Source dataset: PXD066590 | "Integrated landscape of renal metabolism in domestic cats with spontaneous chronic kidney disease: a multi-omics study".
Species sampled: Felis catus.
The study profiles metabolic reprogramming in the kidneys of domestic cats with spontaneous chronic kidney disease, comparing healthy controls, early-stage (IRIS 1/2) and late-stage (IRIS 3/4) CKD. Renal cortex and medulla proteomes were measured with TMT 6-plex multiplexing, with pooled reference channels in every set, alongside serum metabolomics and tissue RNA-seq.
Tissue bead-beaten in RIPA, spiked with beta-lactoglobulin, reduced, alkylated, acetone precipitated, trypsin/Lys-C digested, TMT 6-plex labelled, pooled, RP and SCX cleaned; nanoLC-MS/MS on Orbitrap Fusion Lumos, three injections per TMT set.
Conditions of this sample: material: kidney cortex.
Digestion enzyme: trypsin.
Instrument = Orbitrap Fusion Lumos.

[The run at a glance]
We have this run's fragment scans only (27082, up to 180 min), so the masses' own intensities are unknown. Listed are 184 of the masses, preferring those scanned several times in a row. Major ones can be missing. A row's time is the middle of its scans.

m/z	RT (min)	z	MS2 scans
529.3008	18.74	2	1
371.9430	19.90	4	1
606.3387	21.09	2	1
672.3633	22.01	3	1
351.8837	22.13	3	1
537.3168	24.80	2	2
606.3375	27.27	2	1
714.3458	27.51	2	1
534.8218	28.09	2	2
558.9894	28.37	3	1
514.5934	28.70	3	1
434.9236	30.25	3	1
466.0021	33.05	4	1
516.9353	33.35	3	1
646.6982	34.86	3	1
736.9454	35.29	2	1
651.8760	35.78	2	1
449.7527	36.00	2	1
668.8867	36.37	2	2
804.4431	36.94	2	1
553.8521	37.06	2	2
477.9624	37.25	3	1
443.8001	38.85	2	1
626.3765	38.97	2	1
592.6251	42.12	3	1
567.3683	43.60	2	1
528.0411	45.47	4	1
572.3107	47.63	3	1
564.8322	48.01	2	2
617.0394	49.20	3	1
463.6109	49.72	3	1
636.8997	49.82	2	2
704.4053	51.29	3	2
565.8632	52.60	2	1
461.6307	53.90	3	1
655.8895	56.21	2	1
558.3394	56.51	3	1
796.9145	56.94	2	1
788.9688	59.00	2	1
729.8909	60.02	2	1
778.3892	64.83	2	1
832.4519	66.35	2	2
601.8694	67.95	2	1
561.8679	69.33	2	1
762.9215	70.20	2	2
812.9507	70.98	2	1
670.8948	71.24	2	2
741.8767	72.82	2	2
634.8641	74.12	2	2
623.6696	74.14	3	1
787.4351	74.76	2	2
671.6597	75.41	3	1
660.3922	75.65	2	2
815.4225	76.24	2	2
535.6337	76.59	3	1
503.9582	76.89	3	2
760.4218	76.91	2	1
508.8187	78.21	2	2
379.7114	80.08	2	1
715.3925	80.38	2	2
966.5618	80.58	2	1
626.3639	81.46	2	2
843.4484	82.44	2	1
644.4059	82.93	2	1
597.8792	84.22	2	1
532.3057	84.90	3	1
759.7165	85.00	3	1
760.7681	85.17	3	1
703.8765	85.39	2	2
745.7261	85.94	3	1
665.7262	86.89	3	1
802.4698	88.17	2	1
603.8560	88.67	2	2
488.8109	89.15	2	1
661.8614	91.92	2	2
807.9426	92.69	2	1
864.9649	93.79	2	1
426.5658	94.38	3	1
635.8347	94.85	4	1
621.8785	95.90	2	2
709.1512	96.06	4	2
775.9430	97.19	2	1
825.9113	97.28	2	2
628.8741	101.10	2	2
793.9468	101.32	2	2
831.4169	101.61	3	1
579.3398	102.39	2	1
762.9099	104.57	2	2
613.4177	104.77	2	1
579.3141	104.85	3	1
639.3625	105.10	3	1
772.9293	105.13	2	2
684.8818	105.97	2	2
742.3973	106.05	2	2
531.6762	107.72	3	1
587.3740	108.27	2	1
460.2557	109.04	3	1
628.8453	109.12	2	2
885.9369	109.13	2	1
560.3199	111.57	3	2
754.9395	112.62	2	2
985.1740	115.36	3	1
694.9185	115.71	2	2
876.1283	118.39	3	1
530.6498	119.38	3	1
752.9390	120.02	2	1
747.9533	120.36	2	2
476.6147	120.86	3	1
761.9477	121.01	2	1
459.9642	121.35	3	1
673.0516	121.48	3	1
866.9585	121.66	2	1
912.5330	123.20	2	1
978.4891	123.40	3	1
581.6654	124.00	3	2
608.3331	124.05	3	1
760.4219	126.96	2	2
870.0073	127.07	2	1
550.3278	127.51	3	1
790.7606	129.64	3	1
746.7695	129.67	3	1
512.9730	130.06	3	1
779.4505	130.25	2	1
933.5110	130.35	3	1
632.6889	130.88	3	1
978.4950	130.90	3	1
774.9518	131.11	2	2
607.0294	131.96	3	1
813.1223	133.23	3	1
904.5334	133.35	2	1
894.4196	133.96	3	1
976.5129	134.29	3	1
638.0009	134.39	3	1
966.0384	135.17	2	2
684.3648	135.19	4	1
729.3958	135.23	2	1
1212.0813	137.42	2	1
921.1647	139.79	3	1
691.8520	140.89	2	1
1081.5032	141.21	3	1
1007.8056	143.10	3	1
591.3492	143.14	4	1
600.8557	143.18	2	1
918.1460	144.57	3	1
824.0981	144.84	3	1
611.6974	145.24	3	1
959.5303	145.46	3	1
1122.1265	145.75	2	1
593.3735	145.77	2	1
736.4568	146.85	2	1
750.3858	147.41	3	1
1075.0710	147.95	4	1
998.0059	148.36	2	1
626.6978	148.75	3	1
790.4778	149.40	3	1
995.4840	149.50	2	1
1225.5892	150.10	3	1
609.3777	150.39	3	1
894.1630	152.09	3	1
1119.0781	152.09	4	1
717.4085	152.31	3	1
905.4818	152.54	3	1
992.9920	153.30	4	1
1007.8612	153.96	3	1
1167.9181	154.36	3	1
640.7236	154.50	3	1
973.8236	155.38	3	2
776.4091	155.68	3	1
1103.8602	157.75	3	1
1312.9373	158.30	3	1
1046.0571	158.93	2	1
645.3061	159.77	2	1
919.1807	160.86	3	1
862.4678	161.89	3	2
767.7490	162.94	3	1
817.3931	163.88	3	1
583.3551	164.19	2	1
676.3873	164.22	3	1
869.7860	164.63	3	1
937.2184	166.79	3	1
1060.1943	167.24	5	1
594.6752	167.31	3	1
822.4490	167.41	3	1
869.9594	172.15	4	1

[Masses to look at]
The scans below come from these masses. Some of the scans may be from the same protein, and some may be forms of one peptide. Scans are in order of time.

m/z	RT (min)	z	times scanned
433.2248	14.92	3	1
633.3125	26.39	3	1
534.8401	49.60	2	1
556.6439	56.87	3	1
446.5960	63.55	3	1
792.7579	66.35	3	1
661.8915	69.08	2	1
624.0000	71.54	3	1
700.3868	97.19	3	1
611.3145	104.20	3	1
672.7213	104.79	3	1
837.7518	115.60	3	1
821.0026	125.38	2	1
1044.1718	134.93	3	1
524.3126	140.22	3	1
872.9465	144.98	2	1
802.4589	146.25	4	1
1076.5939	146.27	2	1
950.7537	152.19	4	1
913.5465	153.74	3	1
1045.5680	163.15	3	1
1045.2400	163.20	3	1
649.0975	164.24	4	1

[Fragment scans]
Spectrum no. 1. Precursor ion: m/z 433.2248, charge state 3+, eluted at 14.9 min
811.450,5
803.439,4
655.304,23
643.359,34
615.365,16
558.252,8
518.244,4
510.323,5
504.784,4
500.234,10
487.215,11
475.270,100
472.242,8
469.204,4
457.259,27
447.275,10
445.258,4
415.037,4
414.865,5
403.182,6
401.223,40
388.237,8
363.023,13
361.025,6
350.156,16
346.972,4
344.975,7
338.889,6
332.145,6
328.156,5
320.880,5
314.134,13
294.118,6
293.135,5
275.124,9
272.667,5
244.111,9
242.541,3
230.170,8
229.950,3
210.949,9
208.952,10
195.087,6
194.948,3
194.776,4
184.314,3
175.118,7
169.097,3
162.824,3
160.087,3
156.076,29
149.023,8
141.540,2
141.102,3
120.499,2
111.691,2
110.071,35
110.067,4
Call: [+229.1629]-ASSPAPAHGHH, probability 0.99
Labelled peaks:
110.071 imm. H
141.102 int. PA-CO
156.076 y(1)
169.097 int. PA
195.087 int. HG
230.170 cleaved tag
244.111 y(4)^2
275.124 y(2)-H2O
293.135 y(2)
328.156 y(6)^2
332.145 y(3)-H2O
350.156 y(3)
388.237 b(2)
403.182 int. AHGH
447.275 a(3)
457.259 b(3)-H2O
469.204 y(4)-H2O
475.270 b(3)
487.215 y(4)
500.234 int. PAHGH
558.252 y(5)
615.365 a(5)
643.359 b(5)
655.304 y(6)
811.450 b(7)

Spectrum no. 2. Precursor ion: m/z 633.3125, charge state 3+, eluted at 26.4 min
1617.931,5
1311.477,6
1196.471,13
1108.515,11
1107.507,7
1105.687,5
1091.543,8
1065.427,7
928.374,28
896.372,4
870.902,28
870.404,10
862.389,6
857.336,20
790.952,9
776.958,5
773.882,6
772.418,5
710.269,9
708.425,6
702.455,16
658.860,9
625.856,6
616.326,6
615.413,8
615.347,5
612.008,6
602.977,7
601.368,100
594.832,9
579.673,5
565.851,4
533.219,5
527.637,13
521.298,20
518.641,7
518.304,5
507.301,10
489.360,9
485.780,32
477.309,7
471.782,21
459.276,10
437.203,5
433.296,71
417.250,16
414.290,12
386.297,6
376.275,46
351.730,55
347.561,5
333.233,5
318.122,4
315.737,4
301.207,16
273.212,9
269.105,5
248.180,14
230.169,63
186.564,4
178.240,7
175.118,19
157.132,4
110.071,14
Call: [+229.1629]-K[+229.1629]DMHAFQC[+57.0215]SC[+57.0215]R, probability 0.99
Labelled peaks:
110.071 imm. H
175.118 y(1)
230.169 cleaved tag
318.122 y(2)-NH3
351.730 b(2)^2
417.250 b(3)^2
485.780 b(4)^2
521.298 b(5)^2
533.219 y(8)^2
594.832 b(6)^2
658.860 b(7)^2
702.455 b(2)
710.269 y(5)
773.882 b(9)-NH3^2
857.336 y(6)
928.374 y(7)
1065.427 y(8)
1196.471 y(9)

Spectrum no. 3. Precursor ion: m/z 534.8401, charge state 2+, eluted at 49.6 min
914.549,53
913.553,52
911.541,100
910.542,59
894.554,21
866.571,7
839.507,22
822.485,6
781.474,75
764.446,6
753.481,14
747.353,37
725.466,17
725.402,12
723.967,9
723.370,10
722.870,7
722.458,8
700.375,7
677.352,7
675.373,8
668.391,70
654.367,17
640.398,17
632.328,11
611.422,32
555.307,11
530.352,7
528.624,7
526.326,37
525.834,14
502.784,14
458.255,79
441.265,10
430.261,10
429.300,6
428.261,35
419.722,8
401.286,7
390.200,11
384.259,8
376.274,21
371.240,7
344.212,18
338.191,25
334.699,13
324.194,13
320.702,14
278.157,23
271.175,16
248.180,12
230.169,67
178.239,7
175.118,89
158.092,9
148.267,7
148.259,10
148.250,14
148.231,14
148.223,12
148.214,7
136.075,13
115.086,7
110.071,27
Call: [+229.1629]-NNPILLR, probability 0.99
Labelled peaks:
158.092 y(1)-NH3
175.118 y(1)
230.169 cleaved tag
271.175 y(2)-NH3
344.212 b(1)
384.259 y(3)-NH3
401.286 y(3)
430.261 a(2)
458.255 b(2)
525.834 precursor-H2O^2
526.326 precursor-NH3^2
555.307 b(3)
611.422 y(5)
640.398 a(4)
668.391 b(4)
725.466 y(6)
753.481 a(5)
764.446 b(5)-NH3
781.474 b(5)
894.554 b(6)

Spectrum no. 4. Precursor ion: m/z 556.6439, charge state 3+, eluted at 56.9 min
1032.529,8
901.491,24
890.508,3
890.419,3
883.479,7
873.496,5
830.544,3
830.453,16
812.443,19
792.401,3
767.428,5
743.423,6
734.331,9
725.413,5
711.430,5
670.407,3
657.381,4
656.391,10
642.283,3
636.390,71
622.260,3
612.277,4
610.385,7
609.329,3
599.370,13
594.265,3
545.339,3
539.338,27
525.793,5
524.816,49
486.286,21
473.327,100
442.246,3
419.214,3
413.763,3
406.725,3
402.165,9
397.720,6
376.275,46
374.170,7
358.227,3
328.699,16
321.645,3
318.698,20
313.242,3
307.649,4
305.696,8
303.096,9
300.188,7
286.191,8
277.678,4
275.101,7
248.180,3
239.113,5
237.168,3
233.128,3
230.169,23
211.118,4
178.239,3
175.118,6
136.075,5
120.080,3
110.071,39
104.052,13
Call: [+229.1629]-QQIGSSAMPYK[+229.1629], probability 0.99
Labelled peaks:
104.052 imm. M
136.075 imm. Y
230.169 cleaved tag
318.698 y(3)^2
358.227 b(1)
376.275 y(1)
486.286 b(2)
539.338 y(2)
599.370 b(3)
636.390 y(3)
656.391 b(4)
725.413 b(5)-H2O
743.423 b(5)
767.428 y(4)
812.443 b(6)-H2O
830.453 b(6)
873.496 a(7)
883.479 b(7)-H2O
901.491 b(7)
1032.529 b(8)

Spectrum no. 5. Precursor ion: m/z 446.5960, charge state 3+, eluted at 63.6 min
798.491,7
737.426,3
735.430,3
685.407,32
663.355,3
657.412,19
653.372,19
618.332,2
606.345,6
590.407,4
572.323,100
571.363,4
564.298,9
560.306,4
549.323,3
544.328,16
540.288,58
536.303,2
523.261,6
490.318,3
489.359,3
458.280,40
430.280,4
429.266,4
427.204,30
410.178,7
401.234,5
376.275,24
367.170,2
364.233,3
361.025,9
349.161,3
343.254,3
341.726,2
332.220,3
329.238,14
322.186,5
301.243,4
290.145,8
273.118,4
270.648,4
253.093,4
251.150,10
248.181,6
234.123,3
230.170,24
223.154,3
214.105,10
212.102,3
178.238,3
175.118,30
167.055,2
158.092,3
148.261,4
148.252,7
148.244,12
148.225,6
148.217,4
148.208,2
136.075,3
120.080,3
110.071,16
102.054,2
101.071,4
Call: [+229.1629]-VENILLHDR, probability 0.99
Labelled peaks:
102.054 imm. E
110.071 imm. H
158.092 y(1)-NH3
175.118 y(1)
214.105 y(3)^2
223.154 int. LH-CO
230.170 cleaved tag
251.150 int. LH
253.093 int. HD
270.648 y(4)^2
273.118 y(2)-NH3
290.145 y(2)
301.243 a(1)
329.238 b(1)
364.233 int. LLH
410.178 y(3)-NH3
427.204 y(3)
458.280 b(2)
523.261 y(4)-NH3
540.288 y(4)
544.328 a(3)
572.323 b(3)
653.372 y(5)
657.412 a(4)
685.407 b(4)
798.491 b(5)

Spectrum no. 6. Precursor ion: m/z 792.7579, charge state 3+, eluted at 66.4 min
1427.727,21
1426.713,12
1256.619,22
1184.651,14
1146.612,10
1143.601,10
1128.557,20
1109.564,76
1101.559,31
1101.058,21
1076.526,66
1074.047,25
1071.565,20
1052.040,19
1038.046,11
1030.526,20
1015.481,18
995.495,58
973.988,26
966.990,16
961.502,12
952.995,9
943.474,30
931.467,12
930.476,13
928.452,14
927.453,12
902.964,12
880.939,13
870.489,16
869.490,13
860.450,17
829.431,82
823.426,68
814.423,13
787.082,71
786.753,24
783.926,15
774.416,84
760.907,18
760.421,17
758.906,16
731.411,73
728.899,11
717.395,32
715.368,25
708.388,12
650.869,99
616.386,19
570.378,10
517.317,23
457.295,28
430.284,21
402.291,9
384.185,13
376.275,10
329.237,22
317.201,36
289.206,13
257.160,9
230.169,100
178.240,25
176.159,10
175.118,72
Call: [+229.1629]-SLSVDETDK[+229.1629]NPC[+57.0215]GAGIVR, probability 0.99
Labelled peaks:
175.118 y(1)
230.169 cleaved tag
257.160 y(2)-NH3
289.206 a(1)
317.201 b(1)
402.291 a(2)
430.284 b(2)
517.317 b(3)
616.386 b(4)
650.869 y(10)^2
708.388 y(11)^2
717.395 b(9)^2
731.411 b(5)
758.906 y(12)^2
774.416 b(10)^2
786.753 precursor-H2O^3
787.082 precursor-NH3^3
814.423 b(11)-NH3^2
823.426 y(13)^2
829.431 y(8)
860.450 b(6)
880.939 y(14)^2
902.964 b(12)^2
930.476 y(15)^2
931.467 b(13)^2
943.474 y(9)
961.502 b(7)
966.990 b(14)^2
973.988 y(16)^2
995.495 b(15)^2
1030.526 y(17)^2
1052.040 b(16)^2
1076.526 b(8)

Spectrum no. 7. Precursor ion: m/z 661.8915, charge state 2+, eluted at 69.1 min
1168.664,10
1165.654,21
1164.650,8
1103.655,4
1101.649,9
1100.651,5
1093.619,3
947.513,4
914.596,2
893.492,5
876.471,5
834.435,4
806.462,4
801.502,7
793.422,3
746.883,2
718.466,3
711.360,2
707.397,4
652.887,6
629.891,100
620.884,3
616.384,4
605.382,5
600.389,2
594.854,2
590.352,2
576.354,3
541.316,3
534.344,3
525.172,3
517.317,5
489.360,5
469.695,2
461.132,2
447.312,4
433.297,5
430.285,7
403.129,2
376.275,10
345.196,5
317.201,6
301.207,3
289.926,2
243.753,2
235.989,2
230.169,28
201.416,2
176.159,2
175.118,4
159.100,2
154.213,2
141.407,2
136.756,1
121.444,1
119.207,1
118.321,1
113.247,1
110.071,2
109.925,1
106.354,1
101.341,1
Call: [+229.1629]-SLSVMEAK[+229.1629], probability 0.99
Labelled peaks:
230.169 cleaved tag
317.201 b(1)
345.196 y(4)-H2O^2
376.275 y(1)
430.285 b(2)
447.312 y(2)
517.317 b(3)
576.354 y(3)
616.384 b(4)
652.887 precursor-H2O^2
707.397 y(4)
806.462 y(5)
876.471 b(6)
893.492 y(6)
947.513 b(7)

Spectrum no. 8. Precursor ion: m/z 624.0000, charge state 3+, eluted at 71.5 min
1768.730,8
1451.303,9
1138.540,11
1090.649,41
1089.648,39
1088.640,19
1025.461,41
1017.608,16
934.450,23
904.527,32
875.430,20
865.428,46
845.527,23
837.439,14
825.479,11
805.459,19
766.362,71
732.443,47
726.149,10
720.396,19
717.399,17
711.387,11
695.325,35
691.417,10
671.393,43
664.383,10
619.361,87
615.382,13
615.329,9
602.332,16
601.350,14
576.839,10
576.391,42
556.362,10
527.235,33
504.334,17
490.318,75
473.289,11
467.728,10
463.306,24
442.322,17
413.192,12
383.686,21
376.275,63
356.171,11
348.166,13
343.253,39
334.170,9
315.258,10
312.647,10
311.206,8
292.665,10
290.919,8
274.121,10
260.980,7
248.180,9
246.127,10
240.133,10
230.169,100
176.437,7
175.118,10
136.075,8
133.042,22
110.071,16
Call: AFHGNPAAVC[+57.0215]LLENK[+229.1629], probability 0.99
Labelled peaks:
110.071 imm. H
133.042 imm. C(cam)
230.169 cleaved tag
240.133 int. PAA
246.127 int. C[+57.0215]L-CO
274.121 int. C[+57.0215]L
312.647 b(6)^2
348.166 b(7)^2
356.171 b(3)
376.275 y(1)
383.686 b(8)^2
413.192 b(4)
473.289 y(2)-NH3
490.318 y(2)
527.235 b(5)
601.350 y(3)-H2O
602.332 y(3)-NH3
619.361 y(3)
695.325 b(7)
720.396 y(11)-H2O^2
732.443 y(4)
766.362 b(8)
837.439 a(9)
845.527 y(5)
865.428 b(9)
1025.461 b(10)
1138.540 b(11)

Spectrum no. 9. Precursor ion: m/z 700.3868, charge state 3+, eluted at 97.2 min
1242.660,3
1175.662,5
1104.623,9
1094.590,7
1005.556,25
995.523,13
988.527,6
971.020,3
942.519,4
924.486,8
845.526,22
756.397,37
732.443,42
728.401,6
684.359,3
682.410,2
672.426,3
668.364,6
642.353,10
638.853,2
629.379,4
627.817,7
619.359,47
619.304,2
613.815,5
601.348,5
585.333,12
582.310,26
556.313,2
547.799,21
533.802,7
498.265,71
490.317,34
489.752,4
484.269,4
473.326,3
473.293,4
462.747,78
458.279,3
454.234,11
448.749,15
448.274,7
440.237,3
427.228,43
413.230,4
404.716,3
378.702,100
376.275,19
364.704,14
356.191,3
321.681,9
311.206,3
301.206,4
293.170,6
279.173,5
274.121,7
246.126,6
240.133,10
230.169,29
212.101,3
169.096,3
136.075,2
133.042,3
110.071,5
Compared with scan 8, this peptide measures about 229.16 Da heavier. The peaks in common include scan 8's y(1), y(2), y(3), y(4) and y(5). Moved by the same mass, divided by the ion's charge: that scan's b(3) to 585.333, b(4) to 642.353, b(5) to 756.397, b(6)^2 to 427.228, b(7) to 924.486.
Call: [+229.1629]-AFHGNPAAVC[+57.0215]LLENK[+229.1629], probability 0.99
Labelled peaks:
110.071 imm. H
133.042 imm. C(cam)
169.096 int. PA
212.101 int. NP
230.169 cleaved tag
240.133 int. PAA
246.126 int. C[+57.0215]L-CO
274.121 int. C[+57.0215]L
293.170 b(3)^2
301.206 b(1)
321.681 b(4)^2
376.275 y(1)
378.702 b(5)^2
427.228 b(6)^2
448.274 b(2)
454.234 b(7)-NH3^2
462.747 b(7)^2
473.293 y(2)-NH3
489.752 b(8)-NH3^2
490.317 y(2)
498.265 b(8)^2
547.799 b(9)^2
585.333 b(3)
601.348 y(3)-H2O
619.304 b(10)-NH3^2
619.359 y(3)
627.817 b(10)^2
642.353 b(4)
684.359 b(11)^2
728.401 a(5)
732.443 y(4)
756.397 b(5)
845.526 y(5)
924.486 b(7)
988.527 y(6)-NH3
995.523 b(8)
1005.556 y(6)
1094.590 b(9)
1104.623 y(7)
1175.662 y(8)

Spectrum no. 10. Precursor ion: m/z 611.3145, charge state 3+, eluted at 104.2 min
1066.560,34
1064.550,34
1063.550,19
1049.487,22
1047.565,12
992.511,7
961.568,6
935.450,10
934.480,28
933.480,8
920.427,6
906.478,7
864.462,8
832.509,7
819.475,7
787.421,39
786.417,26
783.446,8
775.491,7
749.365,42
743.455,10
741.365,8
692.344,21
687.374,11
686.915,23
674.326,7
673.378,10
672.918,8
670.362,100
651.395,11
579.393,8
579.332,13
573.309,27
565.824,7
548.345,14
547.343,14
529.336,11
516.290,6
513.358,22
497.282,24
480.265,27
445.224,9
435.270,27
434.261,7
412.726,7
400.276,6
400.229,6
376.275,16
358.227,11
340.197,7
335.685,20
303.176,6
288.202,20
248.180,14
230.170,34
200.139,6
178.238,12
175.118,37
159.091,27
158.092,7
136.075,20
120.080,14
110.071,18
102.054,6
Call: [+229.1629]-SYPDGWNLPGGGVQR, probability 0.99
Labelled peaks:
136.075 imm. Y
158.092 y(1)-NH3
159.091 imm. W
175.118 y(1)
230.170 cleaved tag
303.176 y(2)
335.685 y(7)^2
480.265 b(2)
516.290 y(5)
573.309 y(6)
670.362 y(7)
692.344 b(4)
749.365 b(5)
783.446 y(8)
935.450 b(6)
1049.487 b(7)
Apparently also in the isolation window: [+229.1629]-VALVYGQMNEPPGAR/3 at m/z 611.00, with y(4) 400.229, b(2) 400.276, y(5) 497.282, b(3) 513.358, b(5) 775.491, b(6) 832.509

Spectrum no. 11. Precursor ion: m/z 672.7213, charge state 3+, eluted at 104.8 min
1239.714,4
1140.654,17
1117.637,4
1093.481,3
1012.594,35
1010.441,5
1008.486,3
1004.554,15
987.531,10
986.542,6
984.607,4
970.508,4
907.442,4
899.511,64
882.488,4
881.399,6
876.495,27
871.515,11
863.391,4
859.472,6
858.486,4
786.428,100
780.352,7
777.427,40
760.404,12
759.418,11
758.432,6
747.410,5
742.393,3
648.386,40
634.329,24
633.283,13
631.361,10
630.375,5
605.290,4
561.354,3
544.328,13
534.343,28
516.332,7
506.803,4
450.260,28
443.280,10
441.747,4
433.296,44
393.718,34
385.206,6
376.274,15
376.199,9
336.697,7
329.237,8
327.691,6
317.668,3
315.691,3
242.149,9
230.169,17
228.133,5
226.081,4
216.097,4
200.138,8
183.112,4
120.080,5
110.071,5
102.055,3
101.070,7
Call: [+229.1629]-VNTQNLLQVENTGK[+229.1629], probability 0.99
Labelled peaks:
101.070 imm. Q
102.055 imm. E
200.138 int. NL-CO
216.097 int. NT
228.133 int. NL
230.169 cleaved tag
242.149 int. LQ
315.691 y(4)-H2O^2
329.237 b(1)
376.274 y(1)
433.296 y(2)
443.280 b(2)
516.332 a(3)
534.343 y(3)
544.328 b(3)
630.375 y(4)-H2O
631.361 y(4)-NH3
648.386 y(4)
758.432 a(5)
759.418 y(5)-H2O
760.404 y(5)-NH3
777.427 y(5)
786.428 b(5)
858.486 y(6)-H2O
859.472 y(6)-NH3
871.515 a(6)
876.495 y(6)
882.488 b(6)-NH3
899.511 b(6)
986.542 y(7)-H2O
987.531 y(7)-NH3
1004.554 y(7)
1012.594 b(7)
1117.637 y(8)
1140.654 b(8)
1239.714 b(9)
Apparently also in the isolation window: [+229.1629]-NC[+57.0215]EFTETC[+57.0215]LPSQFR/3 at m/z 673.32, with b(3) 633.283, y(5) 634.329, y(6) 747.410, b(4) 780.352, b(5) 881.399, y(7) 907.442, y(8) 1008.486, b(6) 1010.441

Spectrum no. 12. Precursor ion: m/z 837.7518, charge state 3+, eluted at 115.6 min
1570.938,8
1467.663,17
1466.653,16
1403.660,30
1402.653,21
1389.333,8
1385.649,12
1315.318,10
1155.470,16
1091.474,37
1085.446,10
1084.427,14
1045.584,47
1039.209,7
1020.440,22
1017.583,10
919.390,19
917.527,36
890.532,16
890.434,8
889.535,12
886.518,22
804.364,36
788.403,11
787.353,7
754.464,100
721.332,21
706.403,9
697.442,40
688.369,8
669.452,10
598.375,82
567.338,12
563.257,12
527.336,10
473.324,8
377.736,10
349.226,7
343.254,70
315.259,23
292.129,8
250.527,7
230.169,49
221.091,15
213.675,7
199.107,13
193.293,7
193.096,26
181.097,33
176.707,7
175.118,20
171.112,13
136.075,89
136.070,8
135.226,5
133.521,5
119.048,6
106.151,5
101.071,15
Call: [+229.1629]-IPSAVGYQPTLATDM[+15.9949]GTMQER, probability 0.98
Labelled peaks:
101.071 imm. Q
136.075 imm. Y
171.112 int. AV
175.118 y(1)
181.097 int. PT-H2O
193.096 int. GY-CO
199.107 int. PT
221.091 int. GY
230.169 cleaved tag
292.129 int. YQ
315.259 a(1)
343.254 b(1)
527.336 b(3)
563.257 y(4)
598.375 b(4)
669.452 a(5)
697.442 b(5)
721.332 y(6)
754.464 b(6)
804.364 y(7)-CH4SO
889.535 a(7)
917.527 b(7)
919.390 y(8)-CH4SO
1017.583 a(8)
1020.440 y(9)-CH4SO
1045.584 b(8)
1084.427 y(9)
1091.474 y(10)-CH4SO
1155.470 y(10)
1402.653 y(13)-CH4SO
1403.660 y(13)-CH4SO iso1
1466.653 y(13)
1467.663 y(13) iso1

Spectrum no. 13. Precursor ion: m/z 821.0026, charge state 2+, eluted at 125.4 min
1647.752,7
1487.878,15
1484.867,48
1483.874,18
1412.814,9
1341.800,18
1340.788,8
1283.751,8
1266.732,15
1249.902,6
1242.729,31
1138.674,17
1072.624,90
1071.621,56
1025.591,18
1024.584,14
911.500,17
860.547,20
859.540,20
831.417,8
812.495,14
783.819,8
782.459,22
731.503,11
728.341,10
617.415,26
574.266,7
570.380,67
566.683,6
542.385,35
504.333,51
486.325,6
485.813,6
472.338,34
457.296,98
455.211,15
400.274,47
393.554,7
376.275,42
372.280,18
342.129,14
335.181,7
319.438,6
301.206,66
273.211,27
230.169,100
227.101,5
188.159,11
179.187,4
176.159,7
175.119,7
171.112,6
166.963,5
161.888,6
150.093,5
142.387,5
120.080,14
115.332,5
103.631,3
Call: [+229.1629]-AVGLPDELIQK[+229.1629], probability 0.99
Labelled peaks:
171.112 int. GL
230.169 cleaved tag
273.211 a(1)
301.206 b(1)
342.129 int. PDE
372.280 a(2)
376.275 y(1)
400.274 b(2)
455.211 int. LPDE
457.296 b(3)
486.325 y(2)-H2O
504.333 y(2)
542.385 a(4)
570.380 b(4)
617.415 y(3)
782.459 b(6)
812.495 precursor-NH3^2
859.540 y(5)
860.547 y(5) iso1
911.500 b(7)
1024.584 b(8)
1025.591 b(8) iso1
1071.621 y(7)
1340.788 y(10)

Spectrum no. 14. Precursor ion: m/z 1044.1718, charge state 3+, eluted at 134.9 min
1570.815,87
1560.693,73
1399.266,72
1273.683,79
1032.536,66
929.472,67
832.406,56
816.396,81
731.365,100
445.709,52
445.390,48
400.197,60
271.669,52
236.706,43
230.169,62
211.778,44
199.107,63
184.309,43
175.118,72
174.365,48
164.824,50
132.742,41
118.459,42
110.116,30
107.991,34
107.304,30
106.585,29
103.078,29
Call: [+229.1629]-SPDEASLSEC[+57.0215]PGTPEAAVASLTPGISSDR, probability 0.90
Labelled peaks:
175.118 y(1)
199.107 int. TP
230.169 cleaved tag
731.365 y(7)
816.396 b(6)
832.406 y(8)
929.472 b(7)
1032.536 y(10)
1273.683 y(13)
1560.693 b(13)
1570.815 y(16)

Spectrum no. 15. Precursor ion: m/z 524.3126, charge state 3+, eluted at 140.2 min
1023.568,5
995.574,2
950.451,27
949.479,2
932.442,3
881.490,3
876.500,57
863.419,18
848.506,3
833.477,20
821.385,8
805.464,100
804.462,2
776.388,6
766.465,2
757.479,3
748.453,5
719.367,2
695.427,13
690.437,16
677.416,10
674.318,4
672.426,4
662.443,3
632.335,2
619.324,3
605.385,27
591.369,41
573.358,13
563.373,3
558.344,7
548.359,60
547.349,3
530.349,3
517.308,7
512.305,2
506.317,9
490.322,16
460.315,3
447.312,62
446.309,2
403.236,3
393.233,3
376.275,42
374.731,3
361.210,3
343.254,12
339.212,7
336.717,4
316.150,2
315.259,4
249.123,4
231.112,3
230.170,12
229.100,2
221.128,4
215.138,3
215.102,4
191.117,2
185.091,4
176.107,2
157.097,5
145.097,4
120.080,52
Call: [+229.1629]-IFTVDAFTAK[+229.1629], probability 0.99
Labelled peaks:
120.080 imm. F
215.102 int. VD
221.128 int. FT-CO
230.170 cleaved tag
231.112 int. FT-H2O
249.123 int. FT
315.259 a(1)
316.150 int. TVD
339.212 y(4)-H2O^2
343.254 b(1)
374.731 y(5)-H2O^2
376.275 y(1)
447.312 y(2)
490.322 b(2)
530.349 y(3)-H2O
548.359 y(3)
563.373 a(3)
573.358 b(3)-H2O
591.369 b(3)
662.443 a(4)
672.426 b(4)-H2O
677.416 y(4)-H2O
690.437 b(4)
695.427 y(4)
748.453 y(5)-H2O
766.465 y(5)
805.464 b(5)
848.506 a(6)
876.500 b(6)
881.490 y(6)
995.574 a(7)
1023.568 b(7)

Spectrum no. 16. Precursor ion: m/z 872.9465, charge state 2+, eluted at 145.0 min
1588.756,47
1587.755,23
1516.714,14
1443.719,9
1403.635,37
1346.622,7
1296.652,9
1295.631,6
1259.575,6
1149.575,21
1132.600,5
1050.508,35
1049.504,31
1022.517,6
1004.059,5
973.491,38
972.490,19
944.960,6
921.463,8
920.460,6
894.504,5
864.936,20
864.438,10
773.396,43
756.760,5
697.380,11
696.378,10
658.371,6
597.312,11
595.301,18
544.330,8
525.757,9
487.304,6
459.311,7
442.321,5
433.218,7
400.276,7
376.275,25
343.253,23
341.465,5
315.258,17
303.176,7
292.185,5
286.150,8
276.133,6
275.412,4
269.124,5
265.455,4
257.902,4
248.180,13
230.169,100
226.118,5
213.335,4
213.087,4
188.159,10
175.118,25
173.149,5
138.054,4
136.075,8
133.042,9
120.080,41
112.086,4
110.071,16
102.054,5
Call: [+229.1629]-LGSGNDFEVFFQR, probability 0.99
Labelled peaks:
102.054 imm. E
112.086 imm. R-NH3
120.080 imm. F
175.118 y(1)
230.169 cleaved tag
286.150 y(2)-NH3
303.176 y(2)
315.258 a(1)
343.253 b(1)
400.276 b(2)
433.218 y(3)-NH3
459.311 a(3)
487.304 b(3)
544.330 b(4)
597.312 y(4)
658.371 b(5)
696.378 y(5)
773.396 b(6)
864.438 precursor-NH3^2
864.936 precursor-NH3^2 iso1
920.460 b(7)
972.490 y(7)
1049.504 b(8)
1050.508 b(8) iso1
1295.631 b(10)

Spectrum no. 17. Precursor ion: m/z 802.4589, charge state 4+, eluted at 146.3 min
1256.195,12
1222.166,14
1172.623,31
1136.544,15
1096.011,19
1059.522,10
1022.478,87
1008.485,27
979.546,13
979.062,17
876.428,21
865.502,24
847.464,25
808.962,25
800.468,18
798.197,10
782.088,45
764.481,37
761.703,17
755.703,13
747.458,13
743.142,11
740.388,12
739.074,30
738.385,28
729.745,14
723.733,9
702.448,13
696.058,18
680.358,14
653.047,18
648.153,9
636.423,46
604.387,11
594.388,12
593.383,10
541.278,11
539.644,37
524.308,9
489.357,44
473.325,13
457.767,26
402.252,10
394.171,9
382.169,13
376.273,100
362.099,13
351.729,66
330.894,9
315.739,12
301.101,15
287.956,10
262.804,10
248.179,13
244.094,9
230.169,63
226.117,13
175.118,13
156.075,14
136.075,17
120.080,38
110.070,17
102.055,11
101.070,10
Call: [+229.1629]-K[+229.1629]DPDMVK[+229.1629]DIINEEEVQFLK[+229.1629], probability 0.99
Labelled peaks:
101.070 imm. Q
102.055 imm. E
120.080 imm. F
230.169 cleaved tag
351.729 b(2)^2
376.273 y(1)
457.767 b(4)^2
489.357 y(2)
539.644 b(8)^3
636.423 y(3)
653.047 b(11)^3
696.058 b(12)^3
702.448 b(2)
739.074 b(13)^3
747.458 y(4)-NH3
764.481 y(4)
782.088 b(14)^3
798.197 precursor-NH3^4
808.962 b(8)^2
865.502 b(9)^2
979.062 b(11)^2
1172.623 b(14)^2
1222.166 b(15)^2

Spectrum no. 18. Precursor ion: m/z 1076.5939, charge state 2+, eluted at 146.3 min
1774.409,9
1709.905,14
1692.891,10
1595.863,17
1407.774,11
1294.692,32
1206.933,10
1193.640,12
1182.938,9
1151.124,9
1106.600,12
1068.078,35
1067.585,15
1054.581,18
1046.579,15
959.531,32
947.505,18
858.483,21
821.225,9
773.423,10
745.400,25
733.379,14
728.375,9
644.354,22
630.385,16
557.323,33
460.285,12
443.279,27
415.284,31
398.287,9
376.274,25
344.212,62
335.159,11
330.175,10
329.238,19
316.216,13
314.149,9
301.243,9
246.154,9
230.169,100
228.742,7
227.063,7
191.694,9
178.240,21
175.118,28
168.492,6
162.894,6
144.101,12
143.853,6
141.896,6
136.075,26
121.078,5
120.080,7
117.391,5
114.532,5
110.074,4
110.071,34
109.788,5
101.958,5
Call: [+229.1629]-NVNSTLTFVTLSGELTAR, probability 0.99
Labelled peaks:
120.080 imm. F
175.118 y(1)
230.169 cleaved tag
246.154 y(2)
316.216 a(1)
330.175 y(3)-NH3
344.212 b(1)
415.284 a(2)
443.279 b(2)
460.285 y(4)
557.323 b(3)
644.354 b(4)
728.375 b(5)-NH3
733.379 y(7)
745.400 b(5)
858.483 b(6)
947.505 y(9)
959.531 b(7)
1046.579 y(10)
1067.585 precursor-H2O^2
1068.078 precursor-NH3^2
1106.600 b(8)
1193.640 y(11)
1294.692 y(12)
1407.774 y(13)
1595.863 y(15)
1692.891 b(14)
1709.905 y(16)

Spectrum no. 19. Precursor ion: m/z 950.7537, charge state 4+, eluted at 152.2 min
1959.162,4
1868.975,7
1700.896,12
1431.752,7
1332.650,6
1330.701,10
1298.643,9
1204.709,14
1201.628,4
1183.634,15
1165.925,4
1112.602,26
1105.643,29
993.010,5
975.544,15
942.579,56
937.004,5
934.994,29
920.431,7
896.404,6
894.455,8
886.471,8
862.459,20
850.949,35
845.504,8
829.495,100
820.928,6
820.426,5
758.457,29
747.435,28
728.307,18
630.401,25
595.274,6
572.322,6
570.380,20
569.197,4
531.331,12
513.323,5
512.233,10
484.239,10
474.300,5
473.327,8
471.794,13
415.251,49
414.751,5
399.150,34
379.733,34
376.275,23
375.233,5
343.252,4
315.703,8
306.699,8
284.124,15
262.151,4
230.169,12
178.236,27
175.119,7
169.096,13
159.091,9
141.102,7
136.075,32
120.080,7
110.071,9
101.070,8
Call: [+229.1629]-ITSVQAIYVPADDLTDPAPATTFAHLDATTVLSR, probability 0.99
Labelled peaks:
101.070 imm. Q
110.071 imm. H
120.080 imm. F
136.075 imm. Y
141.102 int. PA-CO
169.096 int. PA
175.119 y(1)
230.169 cleaved tag
262.151 y(2)
284.124 int. PAD
343.252 b(1)
375.233 y(3)
399.150 int. PADD
415.251 int. TTVL
474.300 y(4)
512.233 int. PADDL
513.323 b(3)-H2O
531.331 b(3)
630.401 b(4)
747.435 y(7)
758.457 b(5)
829.495 b(6)
850.949 y(16)^2
862.459 y(8)
886.471 y(17)^2
934.994 y(18)^2
942.579 b(7)
975.544 y(9)
1105.643 b(8)
1112.602 y(10)
1183.634 y(11)
1204.709 b(9)
1298.643 y(25)^2
1330.701 y(12)
1431.752 y(13)
1700.896 y(16)
1868.975 y(18)

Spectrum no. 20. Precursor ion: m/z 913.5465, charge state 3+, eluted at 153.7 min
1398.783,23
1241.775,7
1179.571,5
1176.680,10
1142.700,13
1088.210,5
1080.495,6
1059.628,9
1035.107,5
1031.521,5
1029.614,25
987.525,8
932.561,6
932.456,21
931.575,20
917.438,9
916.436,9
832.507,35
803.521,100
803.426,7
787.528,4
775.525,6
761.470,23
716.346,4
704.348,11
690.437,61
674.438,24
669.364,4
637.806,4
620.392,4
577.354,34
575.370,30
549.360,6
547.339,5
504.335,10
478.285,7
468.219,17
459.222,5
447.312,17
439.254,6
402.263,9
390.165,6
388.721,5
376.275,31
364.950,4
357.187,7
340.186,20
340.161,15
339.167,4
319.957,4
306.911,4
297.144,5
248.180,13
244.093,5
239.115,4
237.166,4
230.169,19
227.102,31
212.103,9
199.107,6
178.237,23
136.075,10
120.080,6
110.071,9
Call: [+229.1629]-TFVIIPELVVPNQQVASVQAK[+229.1629], probability 0.99
Labelled peaks:
120.080 imm. F
199.107 int. PE-CO
212.103 int. PN
227.102 int. PE
230.169 cleaved tag
340.161 int. PNQ
340.186 int. IPE
376.275 y(1)
439.254 int. PELV
447.312 y(2)
468.219 int. PNQQ
478.285 b(2)
549.360 a(3)
575.370 y(3)
577.354 b(3)
674.438 y(4)
690.437 b(4)
761.470 y(5)
775.525 a(5)
803.521 b(5)
832.507 y(6)
931.575 y(7)
1029.614 b(7)
1059.628 y(8)
1142.700 b(8)
1241.775 b(9)
1398.783 y(11)

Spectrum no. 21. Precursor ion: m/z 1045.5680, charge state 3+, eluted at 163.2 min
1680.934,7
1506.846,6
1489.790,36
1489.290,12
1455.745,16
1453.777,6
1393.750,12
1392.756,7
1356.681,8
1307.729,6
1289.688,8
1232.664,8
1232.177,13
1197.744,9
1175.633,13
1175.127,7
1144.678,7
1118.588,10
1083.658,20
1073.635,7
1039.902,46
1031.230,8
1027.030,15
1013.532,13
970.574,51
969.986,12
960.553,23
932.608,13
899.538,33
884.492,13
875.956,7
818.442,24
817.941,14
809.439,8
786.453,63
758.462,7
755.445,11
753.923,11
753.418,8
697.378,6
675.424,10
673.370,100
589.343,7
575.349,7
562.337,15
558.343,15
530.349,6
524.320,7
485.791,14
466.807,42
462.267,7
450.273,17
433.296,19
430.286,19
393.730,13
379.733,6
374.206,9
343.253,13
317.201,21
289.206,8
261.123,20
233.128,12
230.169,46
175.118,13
Call: no reliable match

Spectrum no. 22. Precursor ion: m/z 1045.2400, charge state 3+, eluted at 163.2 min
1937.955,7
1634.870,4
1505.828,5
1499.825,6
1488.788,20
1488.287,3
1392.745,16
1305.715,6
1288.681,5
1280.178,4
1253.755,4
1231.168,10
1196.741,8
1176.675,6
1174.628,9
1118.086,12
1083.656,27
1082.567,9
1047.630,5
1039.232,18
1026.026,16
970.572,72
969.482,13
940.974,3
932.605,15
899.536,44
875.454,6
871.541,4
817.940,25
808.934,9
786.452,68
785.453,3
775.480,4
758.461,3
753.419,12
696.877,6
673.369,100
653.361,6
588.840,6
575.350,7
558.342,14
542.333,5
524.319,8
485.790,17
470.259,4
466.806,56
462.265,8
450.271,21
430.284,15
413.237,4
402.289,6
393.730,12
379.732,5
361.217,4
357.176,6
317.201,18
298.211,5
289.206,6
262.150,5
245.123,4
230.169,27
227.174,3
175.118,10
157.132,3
Call: [+229.1629]-SLQDIIAILGMDELSEEDK[+229.1629]LTVSR, probability 0.99
Labelled peaks:
175.118 y(1)
227.174 int. II
230.169 cleaved tag
245.123 y(2)-NH3
262.150 y(2)
289.206 a(1)
298.211 int. IIA
317.201 b(1)
357.176 int. LQD
361.217 y(3)
402.289 a(2)
413.237 int. DIIA
430.284 b(2)
462.265 y(4)
466.806 y(6)^2
470.259 int. LQDI
524.319 y(7)^2
558.342 b(3)
575.350 y(5)
588.840 y(8)^2
653.361 y(9)^2
673.369 b(4)
696.877 y(10)^2
753.419 y(11)^2
758.461 a(5)
786.452 b(5)
808.934 y(12)-H2O^2
817.940 y(12)^2
871.541 a(6)
875.454 y(13)^2
899.536 b(6)
932.605 y(6)
940.974 y(14)^2
969.482 y(15)^2
970.572 b(7)
1026.026 y(16)^2
1039.232 precursor-H2O^3
1047.630 y(7)
1082.567 y(17)^2
1083.656 b(8)
1118.086 y(18)^2
1174.628 y(19)^2
1176.675 y(8)
1196.741 b(9)
1231.168 y(20)^2
1253.755 b(10)
1280.178 b(19)^2
1288.681 y(21)^2
1305.715 y(9)
1392.745 y(10)
1499.825 b(12)
1505.828 y(11)
1634.870 y(12)
1937.955 y(15)

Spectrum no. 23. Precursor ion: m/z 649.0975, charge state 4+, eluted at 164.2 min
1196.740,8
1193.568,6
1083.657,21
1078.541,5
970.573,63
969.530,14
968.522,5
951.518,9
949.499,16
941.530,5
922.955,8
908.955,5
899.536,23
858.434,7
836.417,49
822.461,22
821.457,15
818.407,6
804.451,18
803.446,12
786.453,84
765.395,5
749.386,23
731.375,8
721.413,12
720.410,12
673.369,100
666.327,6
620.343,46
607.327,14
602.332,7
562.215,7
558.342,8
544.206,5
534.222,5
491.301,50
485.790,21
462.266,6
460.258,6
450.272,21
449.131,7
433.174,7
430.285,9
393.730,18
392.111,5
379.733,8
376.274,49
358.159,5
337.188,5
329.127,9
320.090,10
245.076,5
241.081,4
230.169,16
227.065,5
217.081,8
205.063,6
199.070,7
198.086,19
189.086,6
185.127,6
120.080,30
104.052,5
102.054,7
Against scan 22, this peptide measures about 540.34 Da lighter. The peaks in common include that scan's b(2), b(3), b(4), b(5), b(6), b(7), b(8) and b(9).
Call: [+229.1629]-SLQDIIAILGM[+15.9949]DELSEEDK[+229.1629], probability 0.99
Labelled peaks:
102.054 imm. E
104.052 imm. M
185.127 int. IA
189.086 int. SE-CO
199.070 int. SE-H2O
205.063 int. GM[+15.9949]
217.081 int. SE
227.065 int. DE-H2O
230.169 cleaved tag
245.076 int. DE
320.090 int. GM[+15.9949]D
358.159 int. DEL
376.274 y(1)
392.111 int. M[+15.9949]DE
430.285 b(2)
433.174 int. LGM[+15.9949]D
449.131 int. GM[+15.9949]DE
491.301 y(2)
558.342 b(3)
602.332 y(3)-H2O
620.343 y(3)
673.369 b(4)
731.375 y(4)-H2O
749.386 y(4)
786.453 b(5)
818.407 y(5)-H2O
836.417 y(5)
899.536 b(6)
949.499 y(6)
970.573 b(7)
1078.541 y(7)
1083.657 b(8)
1193.568 y(8)
1196.740 b(9)

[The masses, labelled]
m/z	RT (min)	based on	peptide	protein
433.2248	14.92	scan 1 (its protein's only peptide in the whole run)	[+229.1629]-ASSPAPAHGHH	ATP5MJ (rests on one peptide)
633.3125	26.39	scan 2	[+229.1629]-K[+229.1629]DMHAFQC[+57.0215]SC[+57.0215]R	PBLD
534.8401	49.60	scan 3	[+229.1629]-NNPILLR	FOLH1
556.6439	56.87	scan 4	[+229.1629]-QQIGSSAMPYK[+229.1629]	ADSL
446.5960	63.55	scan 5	[+229.1629]-VENILLHDR	AAK1
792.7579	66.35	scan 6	[+229.1629]-SLSVDETDK[+229.1629]NPC[+57.0215]GAGIVR	COBLL1
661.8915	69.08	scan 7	[+229.1629]-SLSVMEAK[+229.1629]	AARS1
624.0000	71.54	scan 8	AFHGNPAAVC[+57.0215]LLENK[+229.1629]	PBLD
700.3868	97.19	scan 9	[+229.1629]-AFHGNPAAVC[+57.0215]LLENK[+229.1629]	PBLD
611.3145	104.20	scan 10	[+229.1629]-SYPDGWNLPGGGVQR	FOLH1
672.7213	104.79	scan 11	[+229.1629]-VNTQNLLQVENTGK[+229.1629]	PBLD
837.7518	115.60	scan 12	[+229.1629]-IPSAVGYQPTLATDM[+15.9949]GTMQER	ATP5F1B
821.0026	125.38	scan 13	[+229.1629]-AVGLPDELIQK[+229.1629]	FABP1
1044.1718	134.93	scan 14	[+229.1629]-SPDEASLSEC[+57.0215]PGTPEAAVASLTPGISSDR	COBLL1
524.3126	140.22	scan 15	[+229.1629]-IFTVDAFTAK[+229.1629]	PBLD
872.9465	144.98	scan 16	[+229.1629]-LGSGNDFEVFFQR	FOLH1
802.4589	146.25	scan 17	[+229.1629]-K[+229.1629]DPDMVK[+229.1629]DIINEEEVQFLK[+229.1629]	AARS1
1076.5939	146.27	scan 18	[+229.1629]-NVNSTLTFVTLSGELTAR	PBLD
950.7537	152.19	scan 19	[+229.1629]-ITSVQAIYVPADDLTDPAPATTFAHLDATTVLSR	ATP5F1B
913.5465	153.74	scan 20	[+229.1629]-TFVIIPELVVPNQQVASVQAK[+229.1629]	CDHR2
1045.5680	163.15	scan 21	unknown	-
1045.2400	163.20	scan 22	[+229.1629]-SLQDIIAILGMDELSEEDK[+229.1629]LTVSR	ATP5F1B
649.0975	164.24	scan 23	[+229.1629]-SLQDIIAILGM[+15.9949]DELSEEDK[+229.1629]	ATP5F1B

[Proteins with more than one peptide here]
- Scans 2, 8, 9, 11, 15 and 18: 5 peptides of Phenazine biosynthesis like protein domain containing (PBLD, A0ABI7ZBV2). These scans cover residues 5-29, 96-113, 179-192 and 248-258 of its 288 residues.
- Scans 3, 10 and 16: 3 peptides of Folate hydrolase 1 (FOLH1, A0ABI7Y0K5). These scans cover residues 242-256, 516-528 and 657-663 of its 751 residues.
- Scans 6 and 14: 2 peptides of Cordon-bleu ubiquitin-like domain-containing protein (COBLL1, A0ABI7ZK83). These scans cover residues 413-430 and 516-544 of its 1258 residues.
- Scans 7 and 17: 2 peptides of Alanine--tRNA ligase (AARS1, A0ABI7WAV0). These scans cover residues 366-384 and 782-789 of its 977 residues.
- Scans 12, 19, 22 and 23: 4 peptides of ATP synthase subunit beta (ATP5F1B, A0ABI7XJT4). These scans cover residues 325-345, 354-387 and 433-456 of its 528 residues.